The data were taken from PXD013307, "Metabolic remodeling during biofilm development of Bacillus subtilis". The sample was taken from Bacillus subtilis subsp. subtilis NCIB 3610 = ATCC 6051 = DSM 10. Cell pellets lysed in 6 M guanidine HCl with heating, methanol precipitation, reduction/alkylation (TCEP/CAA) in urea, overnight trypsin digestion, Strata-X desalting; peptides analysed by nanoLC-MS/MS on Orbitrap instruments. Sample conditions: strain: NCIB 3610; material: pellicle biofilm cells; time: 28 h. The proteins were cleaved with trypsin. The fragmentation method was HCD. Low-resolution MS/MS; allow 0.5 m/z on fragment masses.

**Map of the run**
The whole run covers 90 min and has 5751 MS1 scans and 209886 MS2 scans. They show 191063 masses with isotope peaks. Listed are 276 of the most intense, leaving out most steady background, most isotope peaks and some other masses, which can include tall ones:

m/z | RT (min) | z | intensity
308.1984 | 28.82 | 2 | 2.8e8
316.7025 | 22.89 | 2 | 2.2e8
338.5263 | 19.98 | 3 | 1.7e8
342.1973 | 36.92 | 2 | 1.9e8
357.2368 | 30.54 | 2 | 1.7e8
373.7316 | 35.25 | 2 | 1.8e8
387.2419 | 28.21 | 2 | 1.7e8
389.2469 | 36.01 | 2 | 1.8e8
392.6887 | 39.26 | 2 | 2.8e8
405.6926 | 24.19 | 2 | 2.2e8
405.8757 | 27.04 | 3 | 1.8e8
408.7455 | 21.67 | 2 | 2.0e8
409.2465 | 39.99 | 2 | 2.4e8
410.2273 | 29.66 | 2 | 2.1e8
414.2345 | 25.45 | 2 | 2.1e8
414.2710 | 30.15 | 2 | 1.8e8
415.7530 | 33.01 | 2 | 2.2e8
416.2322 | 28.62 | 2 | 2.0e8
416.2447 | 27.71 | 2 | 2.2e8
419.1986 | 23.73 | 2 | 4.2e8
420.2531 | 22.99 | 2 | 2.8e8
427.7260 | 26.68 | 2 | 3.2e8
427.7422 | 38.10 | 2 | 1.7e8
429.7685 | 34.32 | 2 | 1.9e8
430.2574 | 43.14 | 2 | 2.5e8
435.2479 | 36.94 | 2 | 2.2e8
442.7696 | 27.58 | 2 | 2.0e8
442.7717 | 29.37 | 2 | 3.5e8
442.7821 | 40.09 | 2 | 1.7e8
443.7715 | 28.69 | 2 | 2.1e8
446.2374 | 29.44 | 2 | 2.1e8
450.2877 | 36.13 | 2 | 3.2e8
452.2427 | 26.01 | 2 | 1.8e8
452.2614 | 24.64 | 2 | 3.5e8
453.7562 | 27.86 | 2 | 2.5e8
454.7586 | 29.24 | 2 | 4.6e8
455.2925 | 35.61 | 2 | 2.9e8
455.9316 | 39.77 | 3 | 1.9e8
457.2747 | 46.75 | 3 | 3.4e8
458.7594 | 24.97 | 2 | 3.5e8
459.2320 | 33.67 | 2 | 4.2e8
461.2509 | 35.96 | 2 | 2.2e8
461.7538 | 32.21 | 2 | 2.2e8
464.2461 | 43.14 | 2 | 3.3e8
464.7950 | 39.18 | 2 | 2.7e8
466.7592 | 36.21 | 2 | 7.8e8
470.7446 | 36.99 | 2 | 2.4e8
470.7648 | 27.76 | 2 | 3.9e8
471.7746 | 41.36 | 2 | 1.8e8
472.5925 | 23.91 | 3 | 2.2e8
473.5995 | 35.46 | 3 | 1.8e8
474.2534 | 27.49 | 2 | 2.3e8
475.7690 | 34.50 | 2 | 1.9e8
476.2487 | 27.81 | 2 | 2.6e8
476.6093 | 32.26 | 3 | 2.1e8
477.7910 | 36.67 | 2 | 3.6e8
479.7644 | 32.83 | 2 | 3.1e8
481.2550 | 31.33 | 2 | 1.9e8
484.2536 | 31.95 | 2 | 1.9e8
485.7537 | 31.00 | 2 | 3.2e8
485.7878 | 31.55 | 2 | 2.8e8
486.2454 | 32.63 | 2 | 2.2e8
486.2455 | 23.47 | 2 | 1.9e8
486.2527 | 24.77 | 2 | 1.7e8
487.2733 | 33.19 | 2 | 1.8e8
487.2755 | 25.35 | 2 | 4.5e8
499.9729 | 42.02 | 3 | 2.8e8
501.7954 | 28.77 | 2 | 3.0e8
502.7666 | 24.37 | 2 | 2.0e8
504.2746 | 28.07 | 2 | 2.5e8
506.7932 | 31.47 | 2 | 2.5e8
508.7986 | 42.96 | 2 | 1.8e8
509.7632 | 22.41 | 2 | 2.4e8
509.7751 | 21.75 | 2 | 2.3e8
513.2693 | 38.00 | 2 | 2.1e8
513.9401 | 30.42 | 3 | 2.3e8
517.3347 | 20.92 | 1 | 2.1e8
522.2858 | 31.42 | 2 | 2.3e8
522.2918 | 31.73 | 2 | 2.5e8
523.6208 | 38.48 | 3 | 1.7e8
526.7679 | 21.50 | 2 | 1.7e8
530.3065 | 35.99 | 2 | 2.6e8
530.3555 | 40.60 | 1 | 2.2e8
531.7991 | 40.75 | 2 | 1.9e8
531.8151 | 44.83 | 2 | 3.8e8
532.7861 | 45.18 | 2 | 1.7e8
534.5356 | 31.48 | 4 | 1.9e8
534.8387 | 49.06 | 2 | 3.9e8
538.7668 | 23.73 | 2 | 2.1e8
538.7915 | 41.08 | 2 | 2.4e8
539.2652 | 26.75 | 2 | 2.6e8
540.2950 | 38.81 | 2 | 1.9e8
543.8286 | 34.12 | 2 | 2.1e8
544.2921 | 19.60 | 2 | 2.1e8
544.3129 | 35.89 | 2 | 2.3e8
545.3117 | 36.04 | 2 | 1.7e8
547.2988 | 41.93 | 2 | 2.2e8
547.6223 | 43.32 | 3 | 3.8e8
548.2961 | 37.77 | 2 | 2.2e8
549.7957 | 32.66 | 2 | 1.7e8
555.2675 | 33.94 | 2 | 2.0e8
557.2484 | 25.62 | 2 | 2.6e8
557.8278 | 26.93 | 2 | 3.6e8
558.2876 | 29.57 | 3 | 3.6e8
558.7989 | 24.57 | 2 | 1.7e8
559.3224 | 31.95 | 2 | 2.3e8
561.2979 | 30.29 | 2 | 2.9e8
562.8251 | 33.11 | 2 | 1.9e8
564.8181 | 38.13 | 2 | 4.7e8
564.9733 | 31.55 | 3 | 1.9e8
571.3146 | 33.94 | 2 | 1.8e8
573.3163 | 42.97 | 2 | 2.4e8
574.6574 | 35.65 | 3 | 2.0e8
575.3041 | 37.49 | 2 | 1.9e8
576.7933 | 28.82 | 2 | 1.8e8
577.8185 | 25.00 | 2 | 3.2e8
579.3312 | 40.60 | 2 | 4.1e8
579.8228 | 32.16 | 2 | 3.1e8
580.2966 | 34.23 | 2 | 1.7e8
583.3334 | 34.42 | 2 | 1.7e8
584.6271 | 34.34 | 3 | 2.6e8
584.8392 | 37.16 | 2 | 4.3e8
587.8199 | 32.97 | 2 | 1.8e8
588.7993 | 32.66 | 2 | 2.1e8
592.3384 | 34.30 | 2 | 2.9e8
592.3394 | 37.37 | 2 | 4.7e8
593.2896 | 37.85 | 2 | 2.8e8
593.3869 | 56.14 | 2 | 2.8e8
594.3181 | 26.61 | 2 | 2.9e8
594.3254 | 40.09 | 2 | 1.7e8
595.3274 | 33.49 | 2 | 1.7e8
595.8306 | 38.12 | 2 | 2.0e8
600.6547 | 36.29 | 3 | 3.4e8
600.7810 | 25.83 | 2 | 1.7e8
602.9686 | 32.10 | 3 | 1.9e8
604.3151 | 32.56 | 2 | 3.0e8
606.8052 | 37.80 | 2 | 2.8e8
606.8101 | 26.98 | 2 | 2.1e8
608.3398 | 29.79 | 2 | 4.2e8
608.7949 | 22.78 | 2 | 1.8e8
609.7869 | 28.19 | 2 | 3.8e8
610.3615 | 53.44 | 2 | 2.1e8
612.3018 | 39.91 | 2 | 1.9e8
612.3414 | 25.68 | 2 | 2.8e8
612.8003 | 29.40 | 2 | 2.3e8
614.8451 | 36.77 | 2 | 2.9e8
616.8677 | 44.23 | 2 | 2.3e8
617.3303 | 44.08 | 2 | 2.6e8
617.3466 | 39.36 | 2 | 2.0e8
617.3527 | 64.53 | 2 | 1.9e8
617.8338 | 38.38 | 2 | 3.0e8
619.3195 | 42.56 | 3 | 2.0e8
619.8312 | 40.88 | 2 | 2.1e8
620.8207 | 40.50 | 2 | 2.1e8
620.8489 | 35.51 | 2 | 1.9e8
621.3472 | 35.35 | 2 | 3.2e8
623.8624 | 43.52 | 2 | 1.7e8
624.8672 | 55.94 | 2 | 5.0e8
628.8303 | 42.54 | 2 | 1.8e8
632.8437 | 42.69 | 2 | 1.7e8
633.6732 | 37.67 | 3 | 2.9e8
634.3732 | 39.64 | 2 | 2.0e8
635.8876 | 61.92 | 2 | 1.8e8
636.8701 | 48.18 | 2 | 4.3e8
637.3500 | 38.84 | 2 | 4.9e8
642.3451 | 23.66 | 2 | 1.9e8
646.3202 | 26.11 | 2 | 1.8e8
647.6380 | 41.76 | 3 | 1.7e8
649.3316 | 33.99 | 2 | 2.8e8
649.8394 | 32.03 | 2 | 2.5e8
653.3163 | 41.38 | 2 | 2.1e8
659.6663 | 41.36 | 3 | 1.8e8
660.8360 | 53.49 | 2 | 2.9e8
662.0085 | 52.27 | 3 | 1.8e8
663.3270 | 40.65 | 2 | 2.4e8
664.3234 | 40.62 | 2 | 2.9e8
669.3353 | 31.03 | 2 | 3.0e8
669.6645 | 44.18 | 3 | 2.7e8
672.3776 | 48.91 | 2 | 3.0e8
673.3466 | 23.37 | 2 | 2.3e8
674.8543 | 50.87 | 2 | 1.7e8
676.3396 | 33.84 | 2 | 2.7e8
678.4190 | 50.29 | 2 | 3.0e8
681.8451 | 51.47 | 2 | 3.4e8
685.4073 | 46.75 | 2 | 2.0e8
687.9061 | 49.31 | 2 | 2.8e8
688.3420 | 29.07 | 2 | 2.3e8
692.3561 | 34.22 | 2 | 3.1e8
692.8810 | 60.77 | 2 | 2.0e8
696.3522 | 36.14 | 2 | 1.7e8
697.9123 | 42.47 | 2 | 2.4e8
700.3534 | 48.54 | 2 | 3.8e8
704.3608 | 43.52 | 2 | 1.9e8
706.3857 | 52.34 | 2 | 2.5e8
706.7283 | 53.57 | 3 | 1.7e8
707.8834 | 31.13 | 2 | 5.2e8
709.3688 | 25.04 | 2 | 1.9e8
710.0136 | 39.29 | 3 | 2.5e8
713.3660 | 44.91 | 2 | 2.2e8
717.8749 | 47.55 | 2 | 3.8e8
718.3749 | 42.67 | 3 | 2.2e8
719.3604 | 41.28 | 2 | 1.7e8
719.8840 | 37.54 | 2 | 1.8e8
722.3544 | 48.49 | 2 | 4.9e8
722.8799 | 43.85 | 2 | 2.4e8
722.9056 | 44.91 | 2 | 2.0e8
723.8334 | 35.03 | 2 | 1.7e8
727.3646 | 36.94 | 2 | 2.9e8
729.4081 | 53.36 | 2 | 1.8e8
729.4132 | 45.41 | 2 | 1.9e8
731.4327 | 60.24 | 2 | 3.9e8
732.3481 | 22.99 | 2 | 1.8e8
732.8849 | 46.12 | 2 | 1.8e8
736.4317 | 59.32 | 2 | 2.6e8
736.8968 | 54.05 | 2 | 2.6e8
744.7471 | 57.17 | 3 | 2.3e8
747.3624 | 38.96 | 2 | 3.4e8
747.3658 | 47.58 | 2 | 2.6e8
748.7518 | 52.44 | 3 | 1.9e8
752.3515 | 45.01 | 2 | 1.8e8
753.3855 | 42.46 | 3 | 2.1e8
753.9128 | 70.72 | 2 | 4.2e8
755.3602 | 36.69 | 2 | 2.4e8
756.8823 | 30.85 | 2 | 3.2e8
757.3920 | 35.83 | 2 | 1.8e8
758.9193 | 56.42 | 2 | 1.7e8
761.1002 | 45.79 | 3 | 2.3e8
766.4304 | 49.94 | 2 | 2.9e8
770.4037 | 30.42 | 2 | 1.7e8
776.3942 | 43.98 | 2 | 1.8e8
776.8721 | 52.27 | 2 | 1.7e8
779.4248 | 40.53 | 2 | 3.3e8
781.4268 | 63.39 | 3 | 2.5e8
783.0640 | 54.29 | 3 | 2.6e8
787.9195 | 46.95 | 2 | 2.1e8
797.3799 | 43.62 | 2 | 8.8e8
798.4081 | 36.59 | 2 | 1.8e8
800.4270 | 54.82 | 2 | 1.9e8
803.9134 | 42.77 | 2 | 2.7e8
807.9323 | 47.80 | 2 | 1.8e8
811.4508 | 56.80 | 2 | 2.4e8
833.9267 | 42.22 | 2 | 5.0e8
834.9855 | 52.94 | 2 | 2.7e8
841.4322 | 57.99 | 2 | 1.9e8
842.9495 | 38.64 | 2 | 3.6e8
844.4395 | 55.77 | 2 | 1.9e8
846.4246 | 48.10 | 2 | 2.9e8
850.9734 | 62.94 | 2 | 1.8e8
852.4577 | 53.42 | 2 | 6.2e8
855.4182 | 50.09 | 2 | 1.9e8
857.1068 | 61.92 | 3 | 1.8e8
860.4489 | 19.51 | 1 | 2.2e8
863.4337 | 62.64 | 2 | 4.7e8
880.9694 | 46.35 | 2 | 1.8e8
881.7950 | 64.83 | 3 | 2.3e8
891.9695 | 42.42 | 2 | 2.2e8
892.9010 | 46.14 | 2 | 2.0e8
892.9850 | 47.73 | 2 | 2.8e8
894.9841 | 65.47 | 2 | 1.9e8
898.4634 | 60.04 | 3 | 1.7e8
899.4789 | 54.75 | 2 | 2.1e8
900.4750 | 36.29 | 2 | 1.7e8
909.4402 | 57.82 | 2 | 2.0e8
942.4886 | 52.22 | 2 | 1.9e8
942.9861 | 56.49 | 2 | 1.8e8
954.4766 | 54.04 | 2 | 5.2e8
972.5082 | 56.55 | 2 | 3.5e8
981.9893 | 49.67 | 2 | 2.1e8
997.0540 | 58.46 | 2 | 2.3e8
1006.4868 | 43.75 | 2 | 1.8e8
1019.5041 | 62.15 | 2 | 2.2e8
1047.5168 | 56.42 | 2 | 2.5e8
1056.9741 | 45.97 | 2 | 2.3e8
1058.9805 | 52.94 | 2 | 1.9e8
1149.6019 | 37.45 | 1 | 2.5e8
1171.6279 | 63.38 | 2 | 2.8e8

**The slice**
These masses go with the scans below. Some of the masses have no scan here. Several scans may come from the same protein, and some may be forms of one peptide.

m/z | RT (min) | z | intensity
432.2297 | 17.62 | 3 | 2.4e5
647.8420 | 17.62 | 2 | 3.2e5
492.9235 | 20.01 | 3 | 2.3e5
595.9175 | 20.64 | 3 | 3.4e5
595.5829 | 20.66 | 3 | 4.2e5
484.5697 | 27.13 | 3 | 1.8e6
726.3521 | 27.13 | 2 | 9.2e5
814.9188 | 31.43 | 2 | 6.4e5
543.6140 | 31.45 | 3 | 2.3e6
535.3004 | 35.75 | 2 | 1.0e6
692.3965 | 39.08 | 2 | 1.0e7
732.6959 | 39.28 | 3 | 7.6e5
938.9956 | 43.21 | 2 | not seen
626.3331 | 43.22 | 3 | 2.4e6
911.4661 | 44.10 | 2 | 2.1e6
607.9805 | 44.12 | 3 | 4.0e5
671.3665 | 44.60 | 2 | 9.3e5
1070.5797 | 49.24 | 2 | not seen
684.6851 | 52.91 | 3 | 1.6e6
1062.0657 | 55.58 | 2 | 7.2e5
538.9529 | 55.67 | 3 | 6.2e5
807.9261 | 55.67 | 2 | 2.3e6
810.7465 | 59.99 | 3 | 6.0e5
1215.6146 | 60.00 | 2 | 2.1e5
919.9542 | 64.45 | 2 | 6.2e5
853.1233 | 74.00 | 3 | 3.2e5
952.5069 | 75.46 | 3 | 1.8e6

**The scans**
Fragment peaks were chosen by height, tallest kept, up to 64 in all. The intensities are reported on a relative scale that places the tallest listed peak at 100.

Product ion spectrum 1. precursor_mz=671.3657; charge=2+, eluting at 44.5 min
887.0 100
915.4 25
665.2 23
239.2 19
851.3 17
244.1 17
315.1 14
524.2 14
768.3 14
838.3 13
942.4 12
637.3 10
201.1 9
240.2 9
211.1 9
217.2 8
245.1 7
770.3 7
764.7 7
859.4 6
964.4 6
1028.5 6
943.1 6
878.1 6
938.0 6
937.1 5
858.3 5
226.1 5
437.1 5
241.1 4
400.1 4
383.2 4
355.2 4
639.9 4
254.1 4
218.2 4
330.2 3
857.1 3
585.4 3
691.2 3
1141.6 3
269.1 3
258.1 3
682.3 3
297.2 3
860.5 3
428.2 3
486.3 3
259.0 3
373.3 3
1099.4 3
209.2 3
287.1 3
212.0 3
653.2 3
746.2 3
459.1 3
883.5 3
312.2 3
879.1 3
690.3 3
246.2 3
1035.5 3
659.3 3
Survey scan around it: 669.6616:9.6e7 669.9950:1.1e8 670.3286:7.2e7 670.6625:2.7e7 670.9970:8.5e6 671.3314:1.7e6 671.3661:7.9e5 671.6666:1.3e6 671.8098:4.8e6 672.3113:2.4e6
Fragment ions: 244.1 [y2 +PK], 373.3 [y3 +E], 486.3 [y4 +L], 585.4 [y5 +V], 770.3 [y7 +GQ], 883.5 [y8 +I], 1141.6 [y10 +EE], 201.1 [b2 +SL], 330.2 [b3 +E], 459.1 [b4 +E], 226.1 [y2-H2O], 355.2 [y3-H2O], 312.2 [b3-H2O], 838.3 [b8-H2O]
Possible sequences: {"SLEEIGQVLEPK": "strong"}

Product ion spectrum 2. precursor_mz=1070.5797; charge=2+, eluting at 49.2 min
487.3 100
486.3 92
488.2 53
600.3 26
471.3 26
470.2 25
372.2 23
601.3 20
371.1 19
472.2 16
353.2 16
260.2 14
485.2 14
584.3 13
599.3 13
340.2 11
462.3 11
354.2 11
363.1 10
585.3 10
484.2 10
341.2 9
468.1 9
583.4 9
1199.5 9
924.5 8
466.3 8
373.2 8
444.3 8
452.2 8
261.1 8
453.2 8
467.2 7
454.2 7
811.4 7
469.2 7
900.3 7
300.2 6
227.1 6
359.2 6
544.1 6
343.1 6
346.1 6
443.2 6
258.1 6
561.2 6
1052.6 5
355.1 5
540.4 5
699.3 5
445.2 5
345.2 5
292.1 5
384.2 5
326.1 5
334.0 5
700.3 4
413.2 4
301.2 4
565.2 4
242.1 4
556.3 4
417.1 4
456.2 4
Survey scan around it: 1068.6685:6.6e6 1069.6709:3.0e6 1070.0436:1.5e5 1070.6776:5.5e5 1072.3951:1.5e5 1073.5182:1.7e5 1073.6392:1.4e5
Fragment ions: 359.2 [y3 +PDK], 487.3 [y4 +K], 1199.5 [y10], 600.3 [y10(2+)], 292.1 [b2 +QY], 363.1 [b3 +A], 462.3 [b4 +V], 561.2 [b5 +V], 470.2 [y4-NH3], 345.2 [b3-H2O], 346.1 [b3-NH3], 444.3 [b4-H2O], 544.1 [b5-NH3], 924.5 [b9-NH3]
Possible sequences: {"QYAVVLPAVPDTNVWKPDK": "strong"}

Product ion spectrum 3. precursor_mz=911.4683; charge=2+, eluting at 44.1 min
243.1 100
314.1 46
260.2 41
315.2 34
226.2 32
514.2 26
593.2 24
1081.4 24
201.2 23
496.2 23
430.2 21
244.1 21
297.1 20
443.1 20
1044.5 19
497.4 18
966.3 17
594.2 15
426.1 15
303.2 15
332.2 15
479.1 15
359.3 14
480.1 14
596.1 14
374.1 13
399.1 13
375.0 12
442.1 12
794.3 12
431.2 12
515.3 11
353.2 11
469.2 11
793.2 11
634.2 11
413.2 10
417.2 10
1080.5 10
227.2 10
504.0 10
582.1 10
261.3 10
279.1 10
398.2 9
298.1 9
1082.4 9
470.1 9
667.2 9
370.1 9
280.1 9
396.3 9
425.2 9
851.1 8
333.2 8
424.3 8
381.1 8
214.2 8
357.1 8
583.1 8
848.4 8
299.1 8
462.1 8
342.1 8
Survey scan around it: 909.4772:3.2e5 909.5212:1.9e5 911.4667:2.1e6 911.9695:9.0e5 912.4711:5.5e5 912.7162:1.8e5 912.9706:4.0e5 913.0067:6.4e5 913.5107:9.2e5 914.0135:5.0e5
Fragment ions: 260.2 [y2 +IK], 359.3 [y3 +V], 430.2 [y4 +A], 593.2 [y5 +Y], 1080.5 [y10], 201.2 [b2 +TV], 443.1 [b4 +NQ], 514.2 [b5 +A], 243.1 [y2-NH3], 297.1 [b3-H2O], 425.2 [b4-H2O], 426.1 [b4-NH3], 496.2 [b5-H2O], 515.3 [b5 iso1]
Possible sequences: {"TVNQAVEDGDSIYAVIK": "very strong"}

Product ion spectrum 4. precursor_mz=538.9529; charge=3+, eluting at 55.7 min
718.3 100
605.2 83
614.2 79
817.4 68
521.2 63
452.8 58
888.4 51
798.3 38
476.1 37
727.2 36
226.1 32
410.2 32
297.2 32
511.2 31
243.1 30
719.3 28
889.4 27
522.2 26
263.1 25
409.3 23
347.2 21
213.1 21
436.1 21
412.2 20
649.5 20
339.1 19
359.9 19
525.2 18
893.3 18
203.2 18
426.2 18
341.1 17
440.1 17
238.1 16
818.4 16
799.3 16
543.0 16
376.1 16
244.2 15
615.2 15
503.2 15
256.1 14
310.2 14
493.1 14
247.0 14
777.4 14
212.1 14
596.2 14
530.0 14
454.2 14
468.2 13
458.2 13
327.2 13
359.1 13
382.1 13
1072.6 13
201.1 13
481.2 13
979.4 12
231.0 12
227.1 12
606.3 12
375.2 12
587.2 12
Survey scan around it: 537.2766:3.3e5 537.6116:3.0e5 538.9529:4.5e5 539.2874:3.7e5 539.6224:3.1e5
Fragment ions: 347.2 [y3 +SLK], 476.1 [y4 +E], 605.2 [y5 +E], 718.3 [y6 +L], 359.9 [y6(2+)], 817.4 [y7 +V], 409.3 [y7(2+)], 888.4 [y8 +A], 1072.6 [y10 +AL], 649.5 [y12(2+) +PQ], 614.2 [b6], 727.2 [b7 +L], 798.3 [b8 +A], 243.1 [y2-NH3], 458.2 [y4-H2O], 587.2 [y5-H2O], 440.1 [b9-H2O(2+)], 606.3 [y5 iso1], 615.2 [b6 iso1], 719.3 [y6 iso1], 799.3 [b8 iso1], 818.4 [y7 iso1], 889.4 [y8 iso1]
Possible sequences: {"AMDPQALAVLEESLK": "very strong"}

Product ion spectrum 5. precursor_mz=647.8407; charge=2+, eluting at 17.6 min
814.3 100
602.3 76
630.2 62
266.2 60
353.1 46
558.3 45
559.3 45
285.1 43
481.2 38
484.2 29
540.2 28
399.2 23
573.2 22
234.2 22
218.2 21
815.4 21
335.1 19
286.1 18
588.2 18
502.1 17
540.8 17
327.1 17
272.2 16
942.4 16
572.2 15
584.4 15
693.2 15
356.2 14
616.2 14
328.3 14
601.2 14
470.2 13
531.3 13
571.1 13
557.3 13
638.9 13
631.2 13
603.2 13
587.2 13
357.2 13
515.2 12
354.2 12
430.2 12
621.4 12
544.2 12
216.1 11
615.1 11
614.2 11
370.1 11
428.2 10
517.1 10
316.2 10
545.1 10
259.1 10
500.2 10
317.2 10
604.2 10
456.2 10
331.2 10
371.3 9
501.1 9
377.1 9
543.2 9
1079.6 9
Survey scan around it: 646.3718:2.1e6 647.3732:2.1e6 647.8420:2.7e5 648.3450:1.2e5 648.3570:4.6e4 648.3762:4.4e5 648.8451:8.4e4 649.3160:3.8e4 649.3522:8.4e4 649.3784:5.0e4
Fragment ions: 234.2 [y2 +SK], 602.3 [y6], 814.3 [y8 +PD], 942.4 [y9 +K], 1079.6 [y10 +H], 216.1 [b2 +SQ], 353.1 [b3 +H], 481.2 [b4 +K], 693.2 [b6 +PD], 335.1 [b3-H2O], 638.9 [prec-H2O(2+)], 354.2 [b3 iso1], 603.2 [y6 iso1], 815.4 [y8 iso1]
Possible sequences: {"SQHKPDPASLSK": "very strong"}

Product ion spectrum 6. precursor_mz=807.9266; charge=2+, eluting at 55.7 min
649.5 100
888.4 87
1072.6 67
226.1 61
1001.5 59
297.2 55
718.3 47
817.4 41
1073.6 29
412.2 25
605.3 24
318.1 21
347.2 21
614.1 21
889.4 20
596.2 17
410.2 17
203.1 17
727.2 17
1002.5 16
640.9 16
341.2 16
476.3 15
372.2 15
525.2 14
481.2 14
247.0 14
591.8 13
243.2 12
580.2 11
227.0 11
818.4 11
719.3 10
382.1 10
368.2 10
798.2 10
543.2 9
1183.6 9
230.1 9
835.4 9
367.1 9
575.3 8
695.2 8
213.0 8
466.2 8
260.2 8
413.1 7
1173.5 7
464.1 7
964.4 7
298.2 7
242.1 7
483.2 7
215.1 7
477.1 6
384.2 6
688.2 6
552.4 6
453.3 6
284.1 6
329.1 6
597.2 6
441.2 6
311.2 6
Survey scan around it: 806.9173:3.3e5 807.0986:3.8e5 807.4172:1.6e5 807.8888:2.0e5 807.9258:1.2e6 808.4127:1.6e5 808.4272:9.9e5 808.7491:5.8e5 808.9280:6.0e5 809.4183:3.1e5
The same neutral mass as scan 4, at another charge and at about the same time. The peaks in common include that scan's y3, y4, y5, y6, y7, y8, y10 and y12(2+).
Fragment ions: 260.2 [y2 +LK], 347.2 [y3 +S], 476.3 [y4 +E], 605.3 [y5 +E], 718.3 [y6 +L], 817.4 [y7 +V], 888.4 [y8 +A], 1001.5 [y9 +L], 1072.6 [y10 +A], 649.5 [y12(2+) +PQ], 203.1 [b2 +AM], 318.1 [b3 +D], 543.2 [b5 +PQ], 614.1 [b6 +A], 727.2 [b7 +L], 242.1 [y2-H2O], 243.2 [y2-NH3], 329.1 [y3-H2O], 1183.6 [y11-NH3], 525.2 [b5-H2O], 596.2 [b6-H2O], 477.1 [y4 iso1], 719.3 [y6 iso1], 818.4 [y7 iso1], 889.4 [y8 iso1], 1002.5 [y9 iso1], 1073.6 [y10 iso1]
Possible sequences: {"AMDPQALAVLEESLK": "very strong"}

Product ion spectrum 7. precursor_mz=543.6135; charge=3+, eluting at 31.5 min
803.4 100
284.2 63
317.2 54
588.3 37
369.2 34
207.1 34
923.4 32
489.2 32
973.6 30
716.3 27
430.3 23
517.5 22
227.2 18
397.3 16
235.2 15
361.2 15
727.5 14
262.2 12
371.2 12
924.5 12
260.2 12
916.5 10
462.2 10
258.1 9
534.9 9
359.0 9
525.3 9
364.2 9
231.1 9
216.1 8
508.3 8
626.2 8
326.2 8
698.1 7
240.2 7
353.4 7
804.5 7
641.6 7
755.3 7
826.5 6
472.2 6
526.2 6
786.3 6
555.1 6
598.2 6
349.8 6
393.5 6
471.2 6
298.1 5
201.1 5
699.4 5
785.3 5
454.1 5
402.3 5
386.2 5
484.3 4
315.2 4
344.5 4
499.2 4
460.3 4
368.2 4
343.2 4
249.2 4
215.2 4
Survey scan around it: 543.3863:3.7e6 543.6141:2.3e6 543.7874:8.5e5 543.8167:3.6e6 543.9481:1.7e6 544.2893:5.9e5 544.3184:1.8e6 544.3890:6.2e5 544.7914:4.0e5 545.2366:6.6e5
Fragment ions: 284.2 [y2 +HK], 371.2 [y3 +S], 484.3 [y4 +L], 826.5 [y8], 923.4 [y9 +P], 462.2 [y9(2+)], 698.1 [y13(2+)], 235.2 [b2 +AY], 803.4 [b7], 402.3 [b7(2+)], 369.2 [y7-H2O(2+)], 517.5 [y10-H2O(2+)], 207.1 [a2], 804.5 [b7 iso1], 924.5 [y9 iso1]
Possible sequences: {"AYLTEQPAEAALSHK": "very strong"}

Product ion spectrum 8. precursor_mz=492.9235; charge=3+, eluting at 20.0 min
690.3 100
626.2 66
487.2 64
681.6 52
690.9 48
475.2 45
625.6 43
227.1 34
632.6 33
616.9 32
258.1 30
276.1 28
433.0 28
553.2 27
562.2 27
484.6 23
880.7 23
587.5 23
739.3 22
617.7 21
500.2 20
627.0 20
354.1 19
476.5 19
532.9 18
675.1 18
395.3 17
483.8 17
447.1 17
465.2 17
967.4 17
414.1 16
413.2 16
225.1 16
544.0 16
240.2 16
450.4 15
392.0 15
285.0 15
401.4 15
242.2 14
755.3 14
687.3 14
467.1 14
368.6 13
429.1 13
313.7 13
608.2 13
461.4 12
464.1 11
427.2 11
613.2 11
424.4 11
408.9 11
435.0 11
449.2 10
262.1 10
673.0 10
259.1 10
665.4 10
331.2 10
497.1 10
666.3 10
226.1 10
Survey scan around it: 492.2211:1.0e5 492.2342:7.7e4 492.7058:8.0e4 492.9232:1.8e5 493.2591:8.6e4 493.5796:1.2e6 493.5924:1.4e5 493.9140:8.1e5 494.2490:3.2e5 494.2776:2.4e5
Fragment ions: 276.1 [y2 +EK], 413.2 [y3 +H], 500.2 [y4 +S], 613.2 [y5 +I], 483.8 [y8(2+) +PQQ], 626.2 [y10(2+) +QR], 690.3 [y11(2+) +E], 227.1 [b2 +PE], 608.2 [b5 +QRP], 368.6 [b6(2+) +Q], 433.0 [b7(2+) +Q], 532.9 [b9(2+) +IS], 487.2 [prec-H2O(3+)]
Possible sequences: {"PEQRPQQISHEK": "very strong"}

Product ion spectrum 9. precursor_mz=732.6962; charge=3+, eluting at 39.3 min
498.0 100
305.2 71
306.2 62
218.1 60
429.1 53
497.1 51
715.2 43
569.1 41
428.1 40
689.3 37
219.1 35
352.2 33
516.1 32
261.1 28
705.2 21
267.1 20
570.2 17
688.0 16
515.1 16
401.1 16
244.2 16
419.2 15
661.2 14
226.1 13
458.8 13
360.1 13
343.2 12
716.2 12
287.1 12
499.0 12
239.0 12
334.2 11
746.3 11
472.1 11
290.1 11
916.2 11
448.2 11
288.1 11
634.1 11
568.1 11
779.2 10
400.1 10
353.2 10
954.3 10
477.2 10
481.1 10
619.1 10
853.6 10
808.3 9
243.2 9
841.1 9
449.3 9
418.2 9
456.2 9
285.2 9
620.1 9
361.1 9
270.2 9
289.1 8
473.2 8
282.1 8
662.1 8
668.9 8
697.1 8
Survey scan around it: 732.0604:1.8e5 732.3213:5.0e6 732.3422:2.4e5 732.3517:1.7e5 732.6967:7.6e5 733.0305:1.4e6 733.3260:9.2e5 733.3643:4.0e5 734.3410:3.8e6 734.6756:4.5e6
Fragment ions: 261.1 [y2 +NK], 360.1 [y3 +V], 352.2 [b3 +TIH], 481.1 [b4 +E], 954.3 [b9], 853.6 [b17(2+)], 243.2 [y2-H2O], 244.2 [y2-NH3], 343.2 [y3-NH3], 334.2 [b3-H2O], 353.2 [b3 iso1]
Possible sequences: {"TIHETMGAIGGVIHC[Carbamidomethyl]AGMVNK": "very strong"}

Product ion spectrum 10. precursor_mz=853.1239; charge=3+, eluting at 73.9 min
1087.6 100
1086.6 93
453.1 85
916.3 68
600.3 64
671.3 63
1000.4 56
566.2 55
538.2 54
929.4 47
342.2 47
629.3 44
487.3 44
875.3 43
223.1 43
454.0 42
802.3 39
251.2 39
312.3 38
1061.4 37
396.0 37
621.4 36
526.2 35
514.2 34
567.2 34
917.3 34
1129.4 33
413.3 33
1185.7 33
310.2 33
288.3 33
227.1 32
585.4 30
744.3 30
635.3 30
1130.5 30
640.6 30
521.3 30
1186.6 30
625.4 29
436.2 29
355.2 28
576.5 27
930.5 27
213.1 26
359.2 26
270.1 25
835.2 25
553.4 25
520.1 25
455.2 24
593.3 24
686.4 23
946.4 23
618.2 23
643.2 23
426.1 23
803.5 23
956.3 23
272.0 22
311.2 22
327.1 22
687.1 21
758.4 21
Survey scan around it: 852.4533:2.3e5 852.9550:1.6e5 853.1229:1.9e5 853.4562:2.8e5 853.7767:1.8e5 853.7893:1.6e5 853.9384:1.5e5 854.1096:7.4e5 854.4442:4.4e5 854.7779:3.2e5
Fragment ions: 288.3 [y2 +LR], 359.2 [y3 +A], 487.3 [y4 +Q], 600.3 [y5 +I], 671.3 [y6 +A], 802.3 [y7 +M], 916.3 [y8 +N], 1086.6 [y10 +GL], 1185.7 [y11 +V], 593.3 [y11(2+)], 355.2 [b4], 270.1 [y2-H2O], 436.2 [b5-H2O], 621.4 [b13-H2O(2+)], 803.5 [y7 iso1], 917.3 [y8 iso1], 1186.6 [y11 iso1]
Possible sequences: {"GPSIVLDTAC[Carbamidomethyl]SSALVGLNMAIQALR": "very strong"}

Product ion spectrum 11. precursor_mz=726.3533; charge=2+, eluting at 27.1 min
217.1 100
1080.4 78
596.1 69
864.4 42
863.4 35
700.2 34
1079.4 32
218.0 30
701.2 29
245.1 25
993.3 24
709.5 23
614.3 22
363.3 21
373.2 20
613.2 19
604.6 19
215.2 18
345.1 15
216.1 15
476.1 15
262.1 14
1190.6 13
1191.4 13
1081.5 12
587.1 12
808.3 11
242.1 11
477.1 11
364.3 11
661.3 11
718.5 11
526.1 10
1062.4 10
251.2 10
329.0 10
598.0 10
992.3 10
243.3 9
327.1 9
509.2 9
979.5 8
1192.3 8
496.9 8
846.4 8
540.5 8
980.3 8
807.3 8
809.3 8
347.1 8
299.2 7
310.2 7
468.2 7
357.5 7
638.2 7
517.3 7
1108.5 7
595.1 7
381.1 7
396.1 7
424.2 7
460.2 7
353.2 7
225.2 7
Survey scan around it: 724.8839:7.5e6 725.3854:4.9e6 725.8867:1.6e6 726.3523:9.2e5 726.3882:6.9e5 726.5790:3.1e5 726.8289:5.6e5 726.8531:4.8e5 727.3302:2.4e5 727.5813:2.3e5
Fragment ions: 262.1 [y2 +SR], 363.3 [y3 +T], 476.1 [y4 +L], 613.2 [y5 +H], 700.2 [y6 +S], 863.4 [y7 +Y], 992.3 [y8 +E], 496.9 [y8(2+)], 1079.4 [y9 +S], 540.5 [y9(2+)], 604.6 [y10(2+) +Q], 245.1 [b2 +ML], 373.2 [b3 +Q], 460.2 [b4 +S], 1190.6 [b10], 846.4 [y7-NH3], 1062.4 [y9-NH3], 217.1 [a2], 345.1 [a3 or y3-H2O], 596.1 [b10(2+) or y5-NH3]
Possible sequences: {"MLQSEYSHLTSR": "very strong"}

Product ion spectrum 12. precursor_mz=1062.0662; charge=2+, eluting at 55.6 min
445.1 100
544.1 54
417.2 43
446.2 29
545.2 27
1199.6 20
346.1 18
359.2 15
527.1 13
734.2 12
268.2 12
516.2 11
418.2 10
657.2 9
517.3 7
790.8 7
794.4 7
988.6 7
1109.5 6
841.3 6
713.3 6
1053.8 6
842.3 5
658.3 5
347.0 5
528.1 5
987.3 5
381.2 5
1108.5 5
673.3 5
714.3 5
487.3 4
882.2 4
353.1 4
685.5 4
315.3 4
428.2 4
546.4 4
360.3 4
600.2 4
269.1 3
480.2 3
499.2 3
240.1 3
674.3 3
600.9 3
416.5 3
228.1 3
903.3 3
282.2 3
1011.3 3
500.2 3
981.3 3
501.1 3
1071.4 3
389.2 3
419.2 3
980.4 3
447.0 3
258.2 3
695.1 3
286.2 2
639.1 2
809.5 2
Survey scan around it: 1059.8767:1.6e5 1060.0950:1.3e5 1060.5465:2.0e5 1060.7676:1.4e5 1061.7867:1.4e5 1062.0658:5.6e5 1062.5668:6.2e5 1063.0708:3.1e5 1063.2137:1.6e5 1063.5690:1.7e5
Compared with scan 2, this peptide measures about 17.03 Da lighter. Recurring here: scan 2's y3, y4 and y10. Moved by the same mass: that scan's b3 to 346.1, b4 to 445.1, b5 to 544.1.
Fragment ions: 359.2 [y3 +PDK], 487.3 [y4 +K], 673.3 [y5 +W], 1199.6 [y10], 734.2 [y13(2+) +PAV], 346.1 [b3 +[Gln->pyro-Glu]-QYA], 445.1 [b4 +V], 544.1 [b5 +V], 657.2 [b6 +L], 428.2 [b4-NH3], 527.1 [b5-NH3], 417.2 [a4], 516.2 [a5], 360.3 [y3 iso1], 446.2 [b4 iso1], 528.1 [b5-NH3 iso1], 658.3 [b6 iso1]
Possible sequences: {"[Gln->pyro-Glu]-QYAVVLPAVPDTNVWKPDK": "very strong"}

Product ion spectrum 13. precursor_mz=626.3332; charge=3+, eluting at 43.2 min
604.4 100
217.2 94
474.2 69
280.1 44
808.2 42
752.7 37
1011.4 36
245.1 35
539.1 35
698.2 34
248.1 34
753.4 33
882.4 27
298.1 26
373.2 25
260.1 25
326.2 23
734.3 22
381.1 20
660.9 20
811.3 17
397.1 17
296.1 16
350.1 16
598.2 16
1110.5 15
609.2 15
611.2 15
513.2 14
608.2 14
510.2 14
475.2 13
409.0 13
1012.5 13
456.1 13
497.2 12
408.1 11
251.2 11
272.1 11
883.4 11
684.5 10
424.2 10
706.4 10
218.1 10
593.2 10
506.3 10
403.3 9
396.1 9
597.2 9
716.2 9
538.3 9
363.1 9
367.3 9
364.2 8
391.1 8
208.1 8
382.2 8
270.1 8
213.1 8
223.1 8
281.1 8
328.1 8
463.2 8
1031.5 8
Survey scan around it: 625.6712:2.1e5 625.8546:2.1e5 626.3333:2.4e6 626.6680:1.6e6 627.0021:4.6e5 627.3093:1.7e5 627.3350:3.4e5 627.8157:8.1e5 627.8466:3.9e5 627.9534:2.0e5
Fragment ions: 248.1 [y2 +TK], 474.2 [y4 +PE], 611.2 [y5 +H], 698.2 [y6 +S], 811.3 [y7 +L], 1011.4 [y9 +EA], 506.3 [y9(2+)], 1110.5 [y10 +V], 604.4 [y11(2+) +P], 660.9 [y12(2+) +L], 752.7 [y14(2+) +PS], 245.1 [b2 +LM], 373.2 [b3 +Q], 593.2 [y5-H2O], 217.2 [a2], 882.4 [y8 or y16(2+)], 475.2 [y4 iso1], 1012.5 [y9 iso1]
Possible sequences: {"LMQPSLPVEALSHPETK": "very strong"}

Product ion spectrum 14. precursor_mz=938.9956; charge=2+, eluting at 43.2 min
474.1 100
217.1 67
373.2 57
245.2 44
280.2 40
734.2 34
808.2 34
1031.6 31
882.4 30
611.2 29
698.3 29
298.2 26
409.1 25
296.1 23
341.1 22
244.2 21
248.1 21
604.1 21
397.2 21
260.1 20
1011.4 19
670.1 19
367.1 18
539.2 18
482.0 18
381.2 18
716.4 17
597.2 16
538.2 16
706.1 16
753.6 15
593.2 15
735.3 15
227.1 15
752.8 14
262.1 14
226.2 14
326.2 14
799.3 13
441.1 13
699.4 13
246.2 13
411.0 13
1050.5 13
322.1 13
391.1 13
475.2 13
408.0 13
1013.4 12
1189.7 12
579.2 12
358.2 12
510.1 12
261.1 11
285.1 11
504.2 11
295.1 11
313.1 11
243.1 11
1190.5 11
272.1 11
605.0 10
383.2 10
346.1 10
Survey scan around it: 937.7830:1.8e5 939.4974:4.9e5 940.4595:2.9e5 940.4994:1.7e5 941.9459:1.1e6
Same neutral mass as scan 13, in a different charge state and at about the same time. Recurring here: scan 13's b2, b3, y2, y4, y5, y6, y9 and y14(2+).
Fragment ions: 248.1 [y2 +TK], 474.1 [y4 +PE], 611.2 [y5 +H], 698.3 [y6 +S], 882.4 [y8 +AL], 1011.4 [y9 +E], 752.8 [y14(2+)], 245.2 [b2 +LM], 373.2 [b3 +Q], 593.2 [y5-H2O], 227.1 [b2-H2O], 539.2 [b5-H2O], 217.1 [a2], 475.2 [y4 iso1], 699.4 [y6 iso1]
Possible sequences: {"LMQPSLPVEALSHPETK": "very strong"}

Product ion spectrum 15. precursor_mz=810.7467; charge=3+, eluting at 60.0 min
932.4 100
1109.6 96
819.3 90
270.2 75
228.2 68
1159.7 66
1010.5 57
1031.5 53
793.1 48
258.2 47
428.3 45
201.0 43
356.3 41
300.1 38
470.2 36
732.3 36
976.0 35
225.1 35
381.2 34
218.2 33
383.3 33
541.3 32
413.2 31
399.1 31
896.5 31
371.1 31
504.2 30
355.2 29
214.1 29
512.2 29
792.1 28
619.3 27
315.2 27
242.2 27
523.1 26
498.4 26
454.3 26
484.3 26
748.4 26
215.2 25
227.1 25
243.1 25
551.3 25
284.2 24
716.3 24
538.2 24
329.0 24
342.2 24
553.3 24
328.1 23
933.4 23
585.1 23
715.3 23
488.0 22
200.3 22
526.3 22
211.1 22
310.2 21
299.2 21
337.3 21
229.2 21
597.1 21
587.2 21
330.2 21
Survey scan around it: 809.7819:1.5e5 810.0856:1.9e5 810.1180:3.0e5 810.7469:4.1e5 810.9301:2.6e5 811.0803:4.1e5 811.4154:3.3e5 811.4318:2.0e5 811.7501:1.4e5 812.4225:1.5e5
Fragment ions: 504.2 [y4], 619.3 [y5 +D], 310.2 [y5(2+)], 732.3 [y6 +L], 819.3 [y7 +S], 932.4 [y8 +L], 1031.5 [y9 +V], 1159.7 [y10 +Q], 299.2 [b3 +AVQ], 428.3 [b4 +E], 541.3 [b5 +L], 587.2 [b11(2+)], 715.3 [y6-NH3], 933.4 [y8 iso1]
Possible sequences: {"AVQELEDMGAQVQVLSLDLTDR": "strong"}

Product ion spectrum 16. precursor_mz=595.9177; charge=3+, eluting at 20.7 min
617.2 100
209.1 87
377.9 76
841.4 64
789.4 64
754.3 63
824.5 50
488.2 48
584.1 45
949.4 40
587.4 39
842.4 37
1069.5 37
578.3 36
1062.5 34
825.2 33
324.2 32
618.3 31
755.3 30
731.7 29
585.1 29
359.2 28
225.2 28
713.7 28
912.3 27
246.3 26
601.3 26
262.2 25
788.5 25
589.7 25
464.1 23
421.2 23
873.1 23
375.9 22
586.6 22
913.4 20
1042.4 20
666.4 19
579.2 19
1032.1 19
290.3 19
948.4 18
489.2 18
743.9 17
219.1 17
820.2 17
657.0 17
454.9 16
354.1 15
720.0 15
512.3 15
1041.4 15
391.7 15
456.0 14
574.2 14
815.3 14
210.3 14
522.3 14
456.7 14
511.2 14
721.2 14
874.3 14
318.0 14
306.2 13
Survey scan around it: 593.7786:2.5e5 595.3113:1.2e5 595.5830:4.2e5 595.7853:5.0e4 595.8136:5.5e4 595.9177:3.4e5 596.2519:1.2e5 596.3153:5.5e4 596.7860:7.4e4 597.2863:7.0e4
Fragment ions: 359.2 [y3 +LAR], 488.2 [y4 +E], 617.2 [y5 +E], 754.3 [y6 +H], 377.9 [y6(2+)], 841.4 [y7 +S], 421.2 [y7(2+)], 912.3 [y8 +A], 456.7 [y8(2+)], 1041.4 [y9 +E], 601.3 [y10(2+) +C[Carbamidomethyl]], 731.7 [y12(2+) +ME], 824.5 [y14(2+) +AD], 209.1 [b2 +HA], 324.2 [b3 +D], 584.1 [b5 +ME], 873.1 [b7 +C[Carbamidomethyl]E], 713.7 [b12(2+)], 512.3 [y9-H2O(2+)], 589.7 [prec-H2O(3+)], 489.2 [y4 iso1], 618.3 [y5 iso1], 755.3 [y6 iso1], 842.4 [y7 iso1], 874.3 [b7 iso1], 913.4 [y8 iso1]
Possible sequences: {"HADMEC[Carbamidomethyl]EASHEELAR as its M+1 isotope": "very strong"}

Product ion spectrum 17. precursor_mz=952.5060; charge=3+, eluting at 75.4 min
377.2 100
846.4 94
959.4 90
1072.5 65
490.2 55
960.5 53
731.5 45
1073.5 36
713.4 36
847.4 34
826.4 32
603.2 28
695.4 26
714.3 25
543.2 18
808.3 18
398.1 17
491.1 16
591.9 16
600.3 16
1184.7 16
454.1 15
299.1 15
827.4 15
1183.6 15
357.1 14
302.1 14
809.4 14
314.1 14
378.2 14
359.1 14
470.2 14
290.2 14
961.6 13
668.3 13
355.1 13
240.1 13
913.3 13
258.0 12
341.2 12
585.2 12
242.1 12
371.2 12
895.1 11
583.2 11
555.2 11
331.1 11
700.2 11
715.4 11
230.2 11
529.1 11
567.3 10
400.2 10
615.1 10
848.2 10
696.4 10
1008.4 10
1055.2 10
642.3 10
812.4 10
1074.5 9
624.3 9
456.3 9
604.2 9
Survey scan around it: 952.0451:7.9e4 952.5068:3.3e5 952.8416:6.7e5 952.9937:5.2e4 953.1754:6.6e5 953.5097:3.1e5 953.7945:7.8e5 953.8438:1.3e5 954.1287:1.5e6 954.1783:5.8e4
Fragment ions: 290.2 [y2 +DR], 377.2 [y3 +S], 490.2 [y4 +L], 603.2 [y5 +I], 731.5 [y6 +Q], 846.4 [y7 +D], 959.4 [y8 +L], 1072.5 [y9 +L], 314.1 [b3 +ALE], 543.2 [b5 +QT], 600.3 [b6 +G], 713.4 [b7 +L], 826.4 [b8 +I], 913.3 [b9 +S], 359.1 [y3-H2O], 585.2 [y5-H2O], 583.2 [b6-NH3], 695.4 [b7-H2O], 808.3 [y14(2+) or b8-H2O], 1183.6 [b22(2+) or y10-NH3], 378.2 [y3 iso1], 491.1 [y4 iso1], 604.2 [y5 iso1], 696.4 [b7-H2O iso1], 827.4 [b8 iso1], 847.4 [y7 iso1], 960.5 [y8 iso1], 1073.5 [y9 iso1]
Possible sequences: {"ALEQTGLISLTNDEGLQLLDQILSDR": "very strong"}

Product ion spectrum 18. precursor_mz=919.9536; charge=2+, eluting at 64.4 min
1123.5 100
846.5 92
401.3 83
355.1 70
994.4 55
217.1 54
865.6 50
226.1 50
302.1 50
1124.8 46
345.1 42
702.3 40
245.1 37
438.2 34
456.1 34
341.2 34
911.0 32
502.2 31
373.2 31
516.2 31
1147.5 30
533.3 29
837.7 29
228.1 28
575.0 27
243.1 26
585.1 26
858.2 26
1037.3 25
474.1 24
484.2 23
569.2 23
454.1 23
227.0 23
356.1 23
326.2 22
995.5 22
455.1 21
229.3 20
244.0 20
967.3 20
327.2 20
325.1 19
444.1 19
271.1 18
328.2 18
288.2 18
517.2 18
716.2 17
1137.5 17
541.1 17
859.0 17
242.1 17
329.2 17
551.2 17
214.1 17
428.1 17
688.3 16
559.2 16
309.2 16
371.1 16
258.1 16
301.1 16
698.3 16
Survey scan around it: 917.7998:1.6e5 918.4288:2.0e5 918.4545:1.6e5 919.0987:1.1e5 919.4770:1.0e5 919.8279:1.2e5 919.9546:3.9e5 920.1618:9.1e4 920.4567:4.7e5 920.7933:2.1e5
Fragment ions: 288.2 [y2 +IR], 401.3 [y3 +L], 516.2 [y4 +D], 702.3 [y5 +W], 865.6 [y6 +Y], 994.4 [y7 +E], 1123.5 [y8 +E], 846.5 [y14(2+)], 245.1 [b2 +FP], 302.1 [b3 +G], 373.2 [b4 +A], 502.2 [b5 +E], 1137.5 [b10], 271.1 [y2-NH3], 355.1 [b4-H2O], 484.2 [b5-H2O], 698.3 [b7-H2O], 217.1 [a2], 345.1 [a4], 474.1 [a5], 911.0 [prec-H2O(2+)], 356.1 [b4-H2O iso1], 995.5 [y7 iso1]
Possible sequences: {"FPGAETLEEYWDLIR": "very strong"}

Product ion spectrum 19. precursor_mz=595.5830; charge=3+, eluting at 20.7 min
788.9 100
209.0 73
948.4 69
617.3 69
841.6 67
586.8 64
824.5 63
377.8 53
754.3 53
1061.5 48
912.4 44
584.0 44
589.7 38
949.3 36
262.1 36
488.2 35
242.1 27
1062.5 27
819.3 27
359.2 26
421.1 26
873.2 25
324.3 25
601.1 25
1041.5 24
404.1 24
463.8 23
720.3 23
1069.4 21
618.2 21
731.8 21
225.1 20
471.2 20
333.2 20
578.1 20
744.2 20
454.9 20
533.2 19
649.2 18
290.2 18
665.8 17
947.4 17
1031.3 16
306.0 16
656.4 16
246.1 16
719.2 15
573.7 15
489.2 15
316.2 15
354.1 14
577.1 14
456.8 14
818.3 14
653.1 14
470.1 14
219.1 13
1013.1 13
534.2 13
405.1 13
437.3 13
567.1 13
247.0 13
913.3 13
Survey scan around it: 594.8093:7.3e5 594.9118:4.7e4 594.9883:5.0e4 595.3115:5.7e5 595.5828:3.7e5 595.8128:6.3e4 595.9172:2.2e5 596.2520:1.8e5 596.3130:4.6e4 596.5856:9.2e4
Fragment ions: 246.1 [y2 +AR], 359.2 [y3 +L], 488.2 [y4 +E], 617.3 [y5 +E], 754.3 [y6 +H], 377.8 [y6(2+)], 421.1 [y7(2+) +S], 912.4 [y8 +A], 456.8 [y8(2+)], 1041.5 [y9 +E], 601.1 [y10(2+) +C[Carbamidomethyl]], 665.8 [y11(2+) +E], 731.8 [y12(2+) +M], 788.9 [y13(2+) +D], 824.5 [y14(2+) +A], 209.0 [b2 +HA], 744.2 [b6], 873.2 [b7 +E], 437.3 [b7(2+)], 1031.3 [b9 +AS], 649.2 [b11(2+) +HE], 471.2 [y4-NH3], 463.8 [b8-H2O(2+)], 589.7 [prec-H2O(3+)], 489.2 [y4 iso1], 618.2 [y5 iso1], 913.3 [y8 iso1]
Possible sequences: {"HADMEC[Carbamidomethyl]EASHEELAR": "very strong"}

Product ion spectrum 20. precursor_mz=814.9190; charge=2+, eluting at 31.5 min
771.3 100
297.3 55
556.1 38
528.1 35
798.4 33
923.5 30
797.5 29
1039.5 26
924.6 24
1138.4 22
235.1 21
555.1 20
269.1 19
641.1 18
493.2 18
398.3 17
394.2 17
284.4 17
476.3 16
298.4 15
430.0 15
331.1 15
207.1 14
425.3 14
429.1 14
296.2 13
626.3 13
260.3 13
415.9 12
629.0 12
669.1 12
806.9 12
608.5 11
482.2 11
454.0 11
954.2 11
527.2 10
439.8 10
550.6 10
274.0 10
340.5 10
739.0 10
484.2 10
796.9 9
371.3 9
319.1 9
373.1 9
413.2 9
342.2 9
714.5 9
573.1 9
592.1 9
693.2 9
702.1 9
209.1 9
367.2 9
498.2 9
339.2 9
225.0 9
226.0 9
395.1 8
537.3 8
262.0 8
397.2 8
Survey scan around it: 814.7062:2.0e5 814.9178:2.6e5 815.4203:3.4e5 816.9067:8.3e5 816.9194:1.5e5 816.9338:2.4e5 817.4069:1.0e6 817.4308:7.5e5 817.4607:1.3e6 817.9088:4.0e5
The same neutral mass as scan 7, at another charge and at about the same time. Recurring here: scan 7's b2, y3, y4 and y9.
Fragment ions: 371.3 [y3 +SHK], 484.2 [y4 +L], 626.3 [y6 +AA], 923.5 [y9 +PAE], 235.1 [b2 +AY], 537.3 [y5-H2O], 207.1 [a2]
Possible sequences: {"AYLTEQPAEAALSHK": "very strong"}

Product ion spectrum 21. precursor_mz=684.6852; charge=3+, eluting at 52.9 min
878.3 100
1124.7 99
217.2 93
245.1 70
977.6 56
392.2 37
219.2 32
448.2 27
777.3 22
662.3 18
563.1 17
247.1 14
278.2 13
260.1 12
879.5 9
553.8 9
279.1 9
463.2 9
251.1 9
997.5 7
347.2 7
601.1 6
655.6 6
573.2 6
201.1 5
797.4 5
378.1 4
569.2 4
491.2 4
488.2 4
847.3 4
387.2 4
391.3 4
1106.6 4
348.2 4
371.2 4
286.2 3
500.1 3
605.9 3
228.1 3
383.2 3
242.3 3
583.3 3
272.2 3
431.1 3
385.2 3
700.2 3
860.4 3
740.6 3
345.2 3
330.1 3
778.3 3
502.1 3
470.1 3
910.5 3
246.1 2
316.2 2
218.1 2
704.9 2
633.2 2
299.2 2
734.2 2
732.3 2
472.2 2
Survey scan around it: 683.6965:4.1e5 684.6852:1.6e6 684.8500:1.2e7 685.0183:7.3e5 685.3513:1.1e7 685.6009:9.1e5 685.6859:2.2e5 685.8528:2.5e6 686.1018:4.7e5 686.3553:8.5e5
Fragment ions: 383.2 [y3 +AHR], 569.2 [y5 +AD], 797.4 [y7 +LD], 910.5 [y8 +L], 997.5 [y9 +S], 605.9 [y12(2+) +GGV], 704.9 [y14(2+) +VV], 740.6 [y15(2+) +A], 260.1 [b3 +SGD], 502.1 [b5 +IE], 573.2 [b6 +A], 563.1 [b13-H2O(2+)]
Possible sequences: {"SGDIEAAVVGGVSLLDADAHR": "very strong"}

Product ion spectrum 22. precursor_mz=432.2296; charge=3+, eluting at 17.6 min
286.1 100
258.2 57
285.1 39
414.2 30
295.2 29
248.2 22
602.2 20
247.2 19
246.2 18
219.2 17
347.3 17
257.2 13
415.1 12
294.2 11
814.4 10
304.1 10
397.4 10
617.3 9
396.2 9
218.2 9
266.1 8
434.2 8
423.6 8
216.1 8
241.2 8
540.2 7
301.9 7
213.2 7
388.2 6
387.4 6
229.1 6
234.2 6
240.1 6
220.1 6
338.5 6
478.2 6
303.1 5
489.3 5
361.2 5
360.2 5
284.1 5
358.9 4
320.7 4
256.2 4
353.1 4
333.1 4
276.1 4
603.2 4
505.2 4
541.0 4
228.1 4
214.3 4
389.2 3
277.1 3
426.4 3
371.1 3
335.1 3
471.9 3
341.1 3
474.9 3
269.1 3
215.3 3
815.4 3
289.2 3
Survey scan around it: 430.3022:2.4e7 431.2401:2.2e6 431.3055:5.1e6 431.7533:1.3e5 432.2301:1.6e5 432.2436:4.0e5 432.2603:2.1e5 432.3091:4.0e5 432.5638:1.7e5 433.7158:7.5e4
The same neutral mass as scan 5, at another charge and at about the same time. Recurring here: scan 5's b3, y2, y6 and y8.
Fragment ions: 234.2 [y2 +SK], 434.2 [y4 +SL], 505.2 [y5 +A], 602.2 [y6 +P], 814.4 [y8 +PD], 471.9 [y9(2+) +K], 540.2 [y10(2+) +H], 353.1 [b3 +SQH], 396.2 [b7(2+)], 335.1 [b3-H2O], 216.1 [b2 or y2-H2O], 347.3 [y3 or b6(2+)], 603.2 [y6 iso1], 815.4 [y8 iso1]
Possible sequences: {"SQHKPDPASLSK": "very strong"}

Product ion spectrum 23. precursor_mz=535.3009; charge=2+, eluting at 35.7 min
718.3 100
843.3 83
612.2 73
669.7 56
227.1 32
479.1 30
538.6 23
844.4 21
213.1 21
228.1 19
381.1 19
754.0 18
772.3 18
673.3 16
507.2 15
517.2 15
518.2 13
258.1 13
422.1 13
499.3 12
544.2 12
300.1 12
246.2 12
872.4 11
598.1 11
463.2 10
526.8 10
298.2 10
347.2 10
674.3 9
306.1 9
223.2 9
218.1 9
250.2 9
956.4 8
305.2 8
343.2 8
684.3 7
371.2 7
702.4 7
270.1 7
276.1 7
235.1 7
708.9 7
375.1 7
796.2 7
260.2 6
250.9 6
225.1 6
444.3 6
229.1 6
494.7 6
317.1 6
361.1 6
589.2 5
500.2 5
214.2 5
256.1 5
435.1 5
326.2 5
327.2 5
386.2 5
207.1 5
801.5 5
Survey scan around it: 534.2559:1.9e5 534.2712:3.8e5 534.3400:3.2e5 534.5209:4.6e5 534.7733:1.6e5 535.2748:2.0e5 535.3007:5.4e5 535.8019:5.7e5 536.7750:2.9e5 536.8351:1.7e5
Fragment ions: 218.1 [y2 +AK], 381.1 [y3 +Y], 544.2 [y4 +Y], 673.3 [y5 +E], 772.3 [y6 +V], 843.3 [y7 +A], 422.1 [y7(2+)], 956.4 [y8 +I], 227.1 [b2 +LI], 298.2 [b3 +A], 270.1 [a3], 844.4 [y7 iso1]
Possible sequences: {"LIAVEYYAK": "very strong"}

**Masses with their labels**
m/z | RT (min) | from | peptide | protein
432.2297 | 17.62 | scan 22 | SQHKPDPASLSK | pksL
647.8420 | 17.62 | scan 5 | SQHKPDPASLSK | pksL
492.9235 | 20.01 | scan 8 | PEQRPQQISHEK | pksL
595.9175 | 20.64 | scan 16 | HADMEC[Carbamidomethyl]EASHEELAR as its M+1 isotope | pksL
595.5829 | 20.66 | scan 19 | HADMEC[Carbamidomethyl]EASHEELAR | pksL
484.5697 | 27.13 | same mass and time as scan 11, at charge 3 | MLQSEYSHLTSR | pksL
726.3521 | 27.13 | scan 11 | MLQSEYSHLTSR | pksL
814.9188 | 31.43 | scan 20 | AYLTEQPAEAALSHK | pksL
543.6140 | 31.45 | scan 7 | AYLTEQPAEAALSHK | pksL
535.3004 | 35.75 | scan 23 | LIAVEYYAK | pksL
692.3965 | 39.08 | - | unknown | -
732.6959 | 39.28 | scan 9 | TIHETMGAIGGVIHC[Carbamidomethyl]AGMVNK | pksL
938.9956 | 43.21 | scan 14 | LMQPSLPVEALSHPETK | pksL
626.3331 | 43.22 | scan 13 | LMQPSLPVEALSHPETK | pksL
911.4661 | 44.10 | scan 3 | TVNQAVEDGDSIYAVIK | pksL
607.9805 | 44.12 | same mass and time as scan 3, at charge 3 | TVNQAVEDGDSIYAVIK | pksL
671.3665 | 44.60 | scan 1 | SLEEIGQVLEPK | pksL
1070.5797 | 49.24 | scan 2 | QYAVVLPAVPDTNVWKPDK | pksL
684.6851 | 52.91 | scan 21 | SGDIEAAVVGGVSLLDADAHR | pksL
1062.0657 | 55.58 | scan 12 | [Gln->pyro-Glu]-QYAVVLPAVPDTNVWKPDK | pksL
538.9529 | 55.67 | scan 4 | AMDPQALAVLEESLK | pksL
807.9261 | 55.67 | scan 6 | AMDPQALAVLEESLK | pksL
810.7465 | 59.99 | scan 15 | AVQELEDMGAQVQVLSLDLTDR | pksL
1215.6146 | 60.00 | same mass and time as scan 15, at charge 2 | AVQELEDMGAQVQVLSLDLTDR | pksL
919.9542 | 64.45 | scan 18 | FPGAETLEEYWDLIR | pksL
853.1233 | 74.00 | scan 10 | GPSIVLDTAC[Carbamidomethyl]SSALVGLNMAIQALR | pksL
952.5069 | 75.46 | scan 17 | ALEQTGLISLTNDEGLQLLDQILSDR | pksL

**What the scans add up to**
- Scans 1, 2, 3, 4, 5, 6, 7, 8, 9, 10, 11, 12, 13, 14, 15, 16, 17, 18, 19, 20, 21, 22 and 23: 17 peptides of Polyketide synthase PksL (pksL, Q05470). These scans cover residues 3614-3649, 3665-3679, 3743-3764, 3773-3793, 3802-3813, 3892-3953, 4066-4077, 4094-4108, 4153-4167, 4192-4203, 4228-4273 and 4310-4326 of its 4538 residues.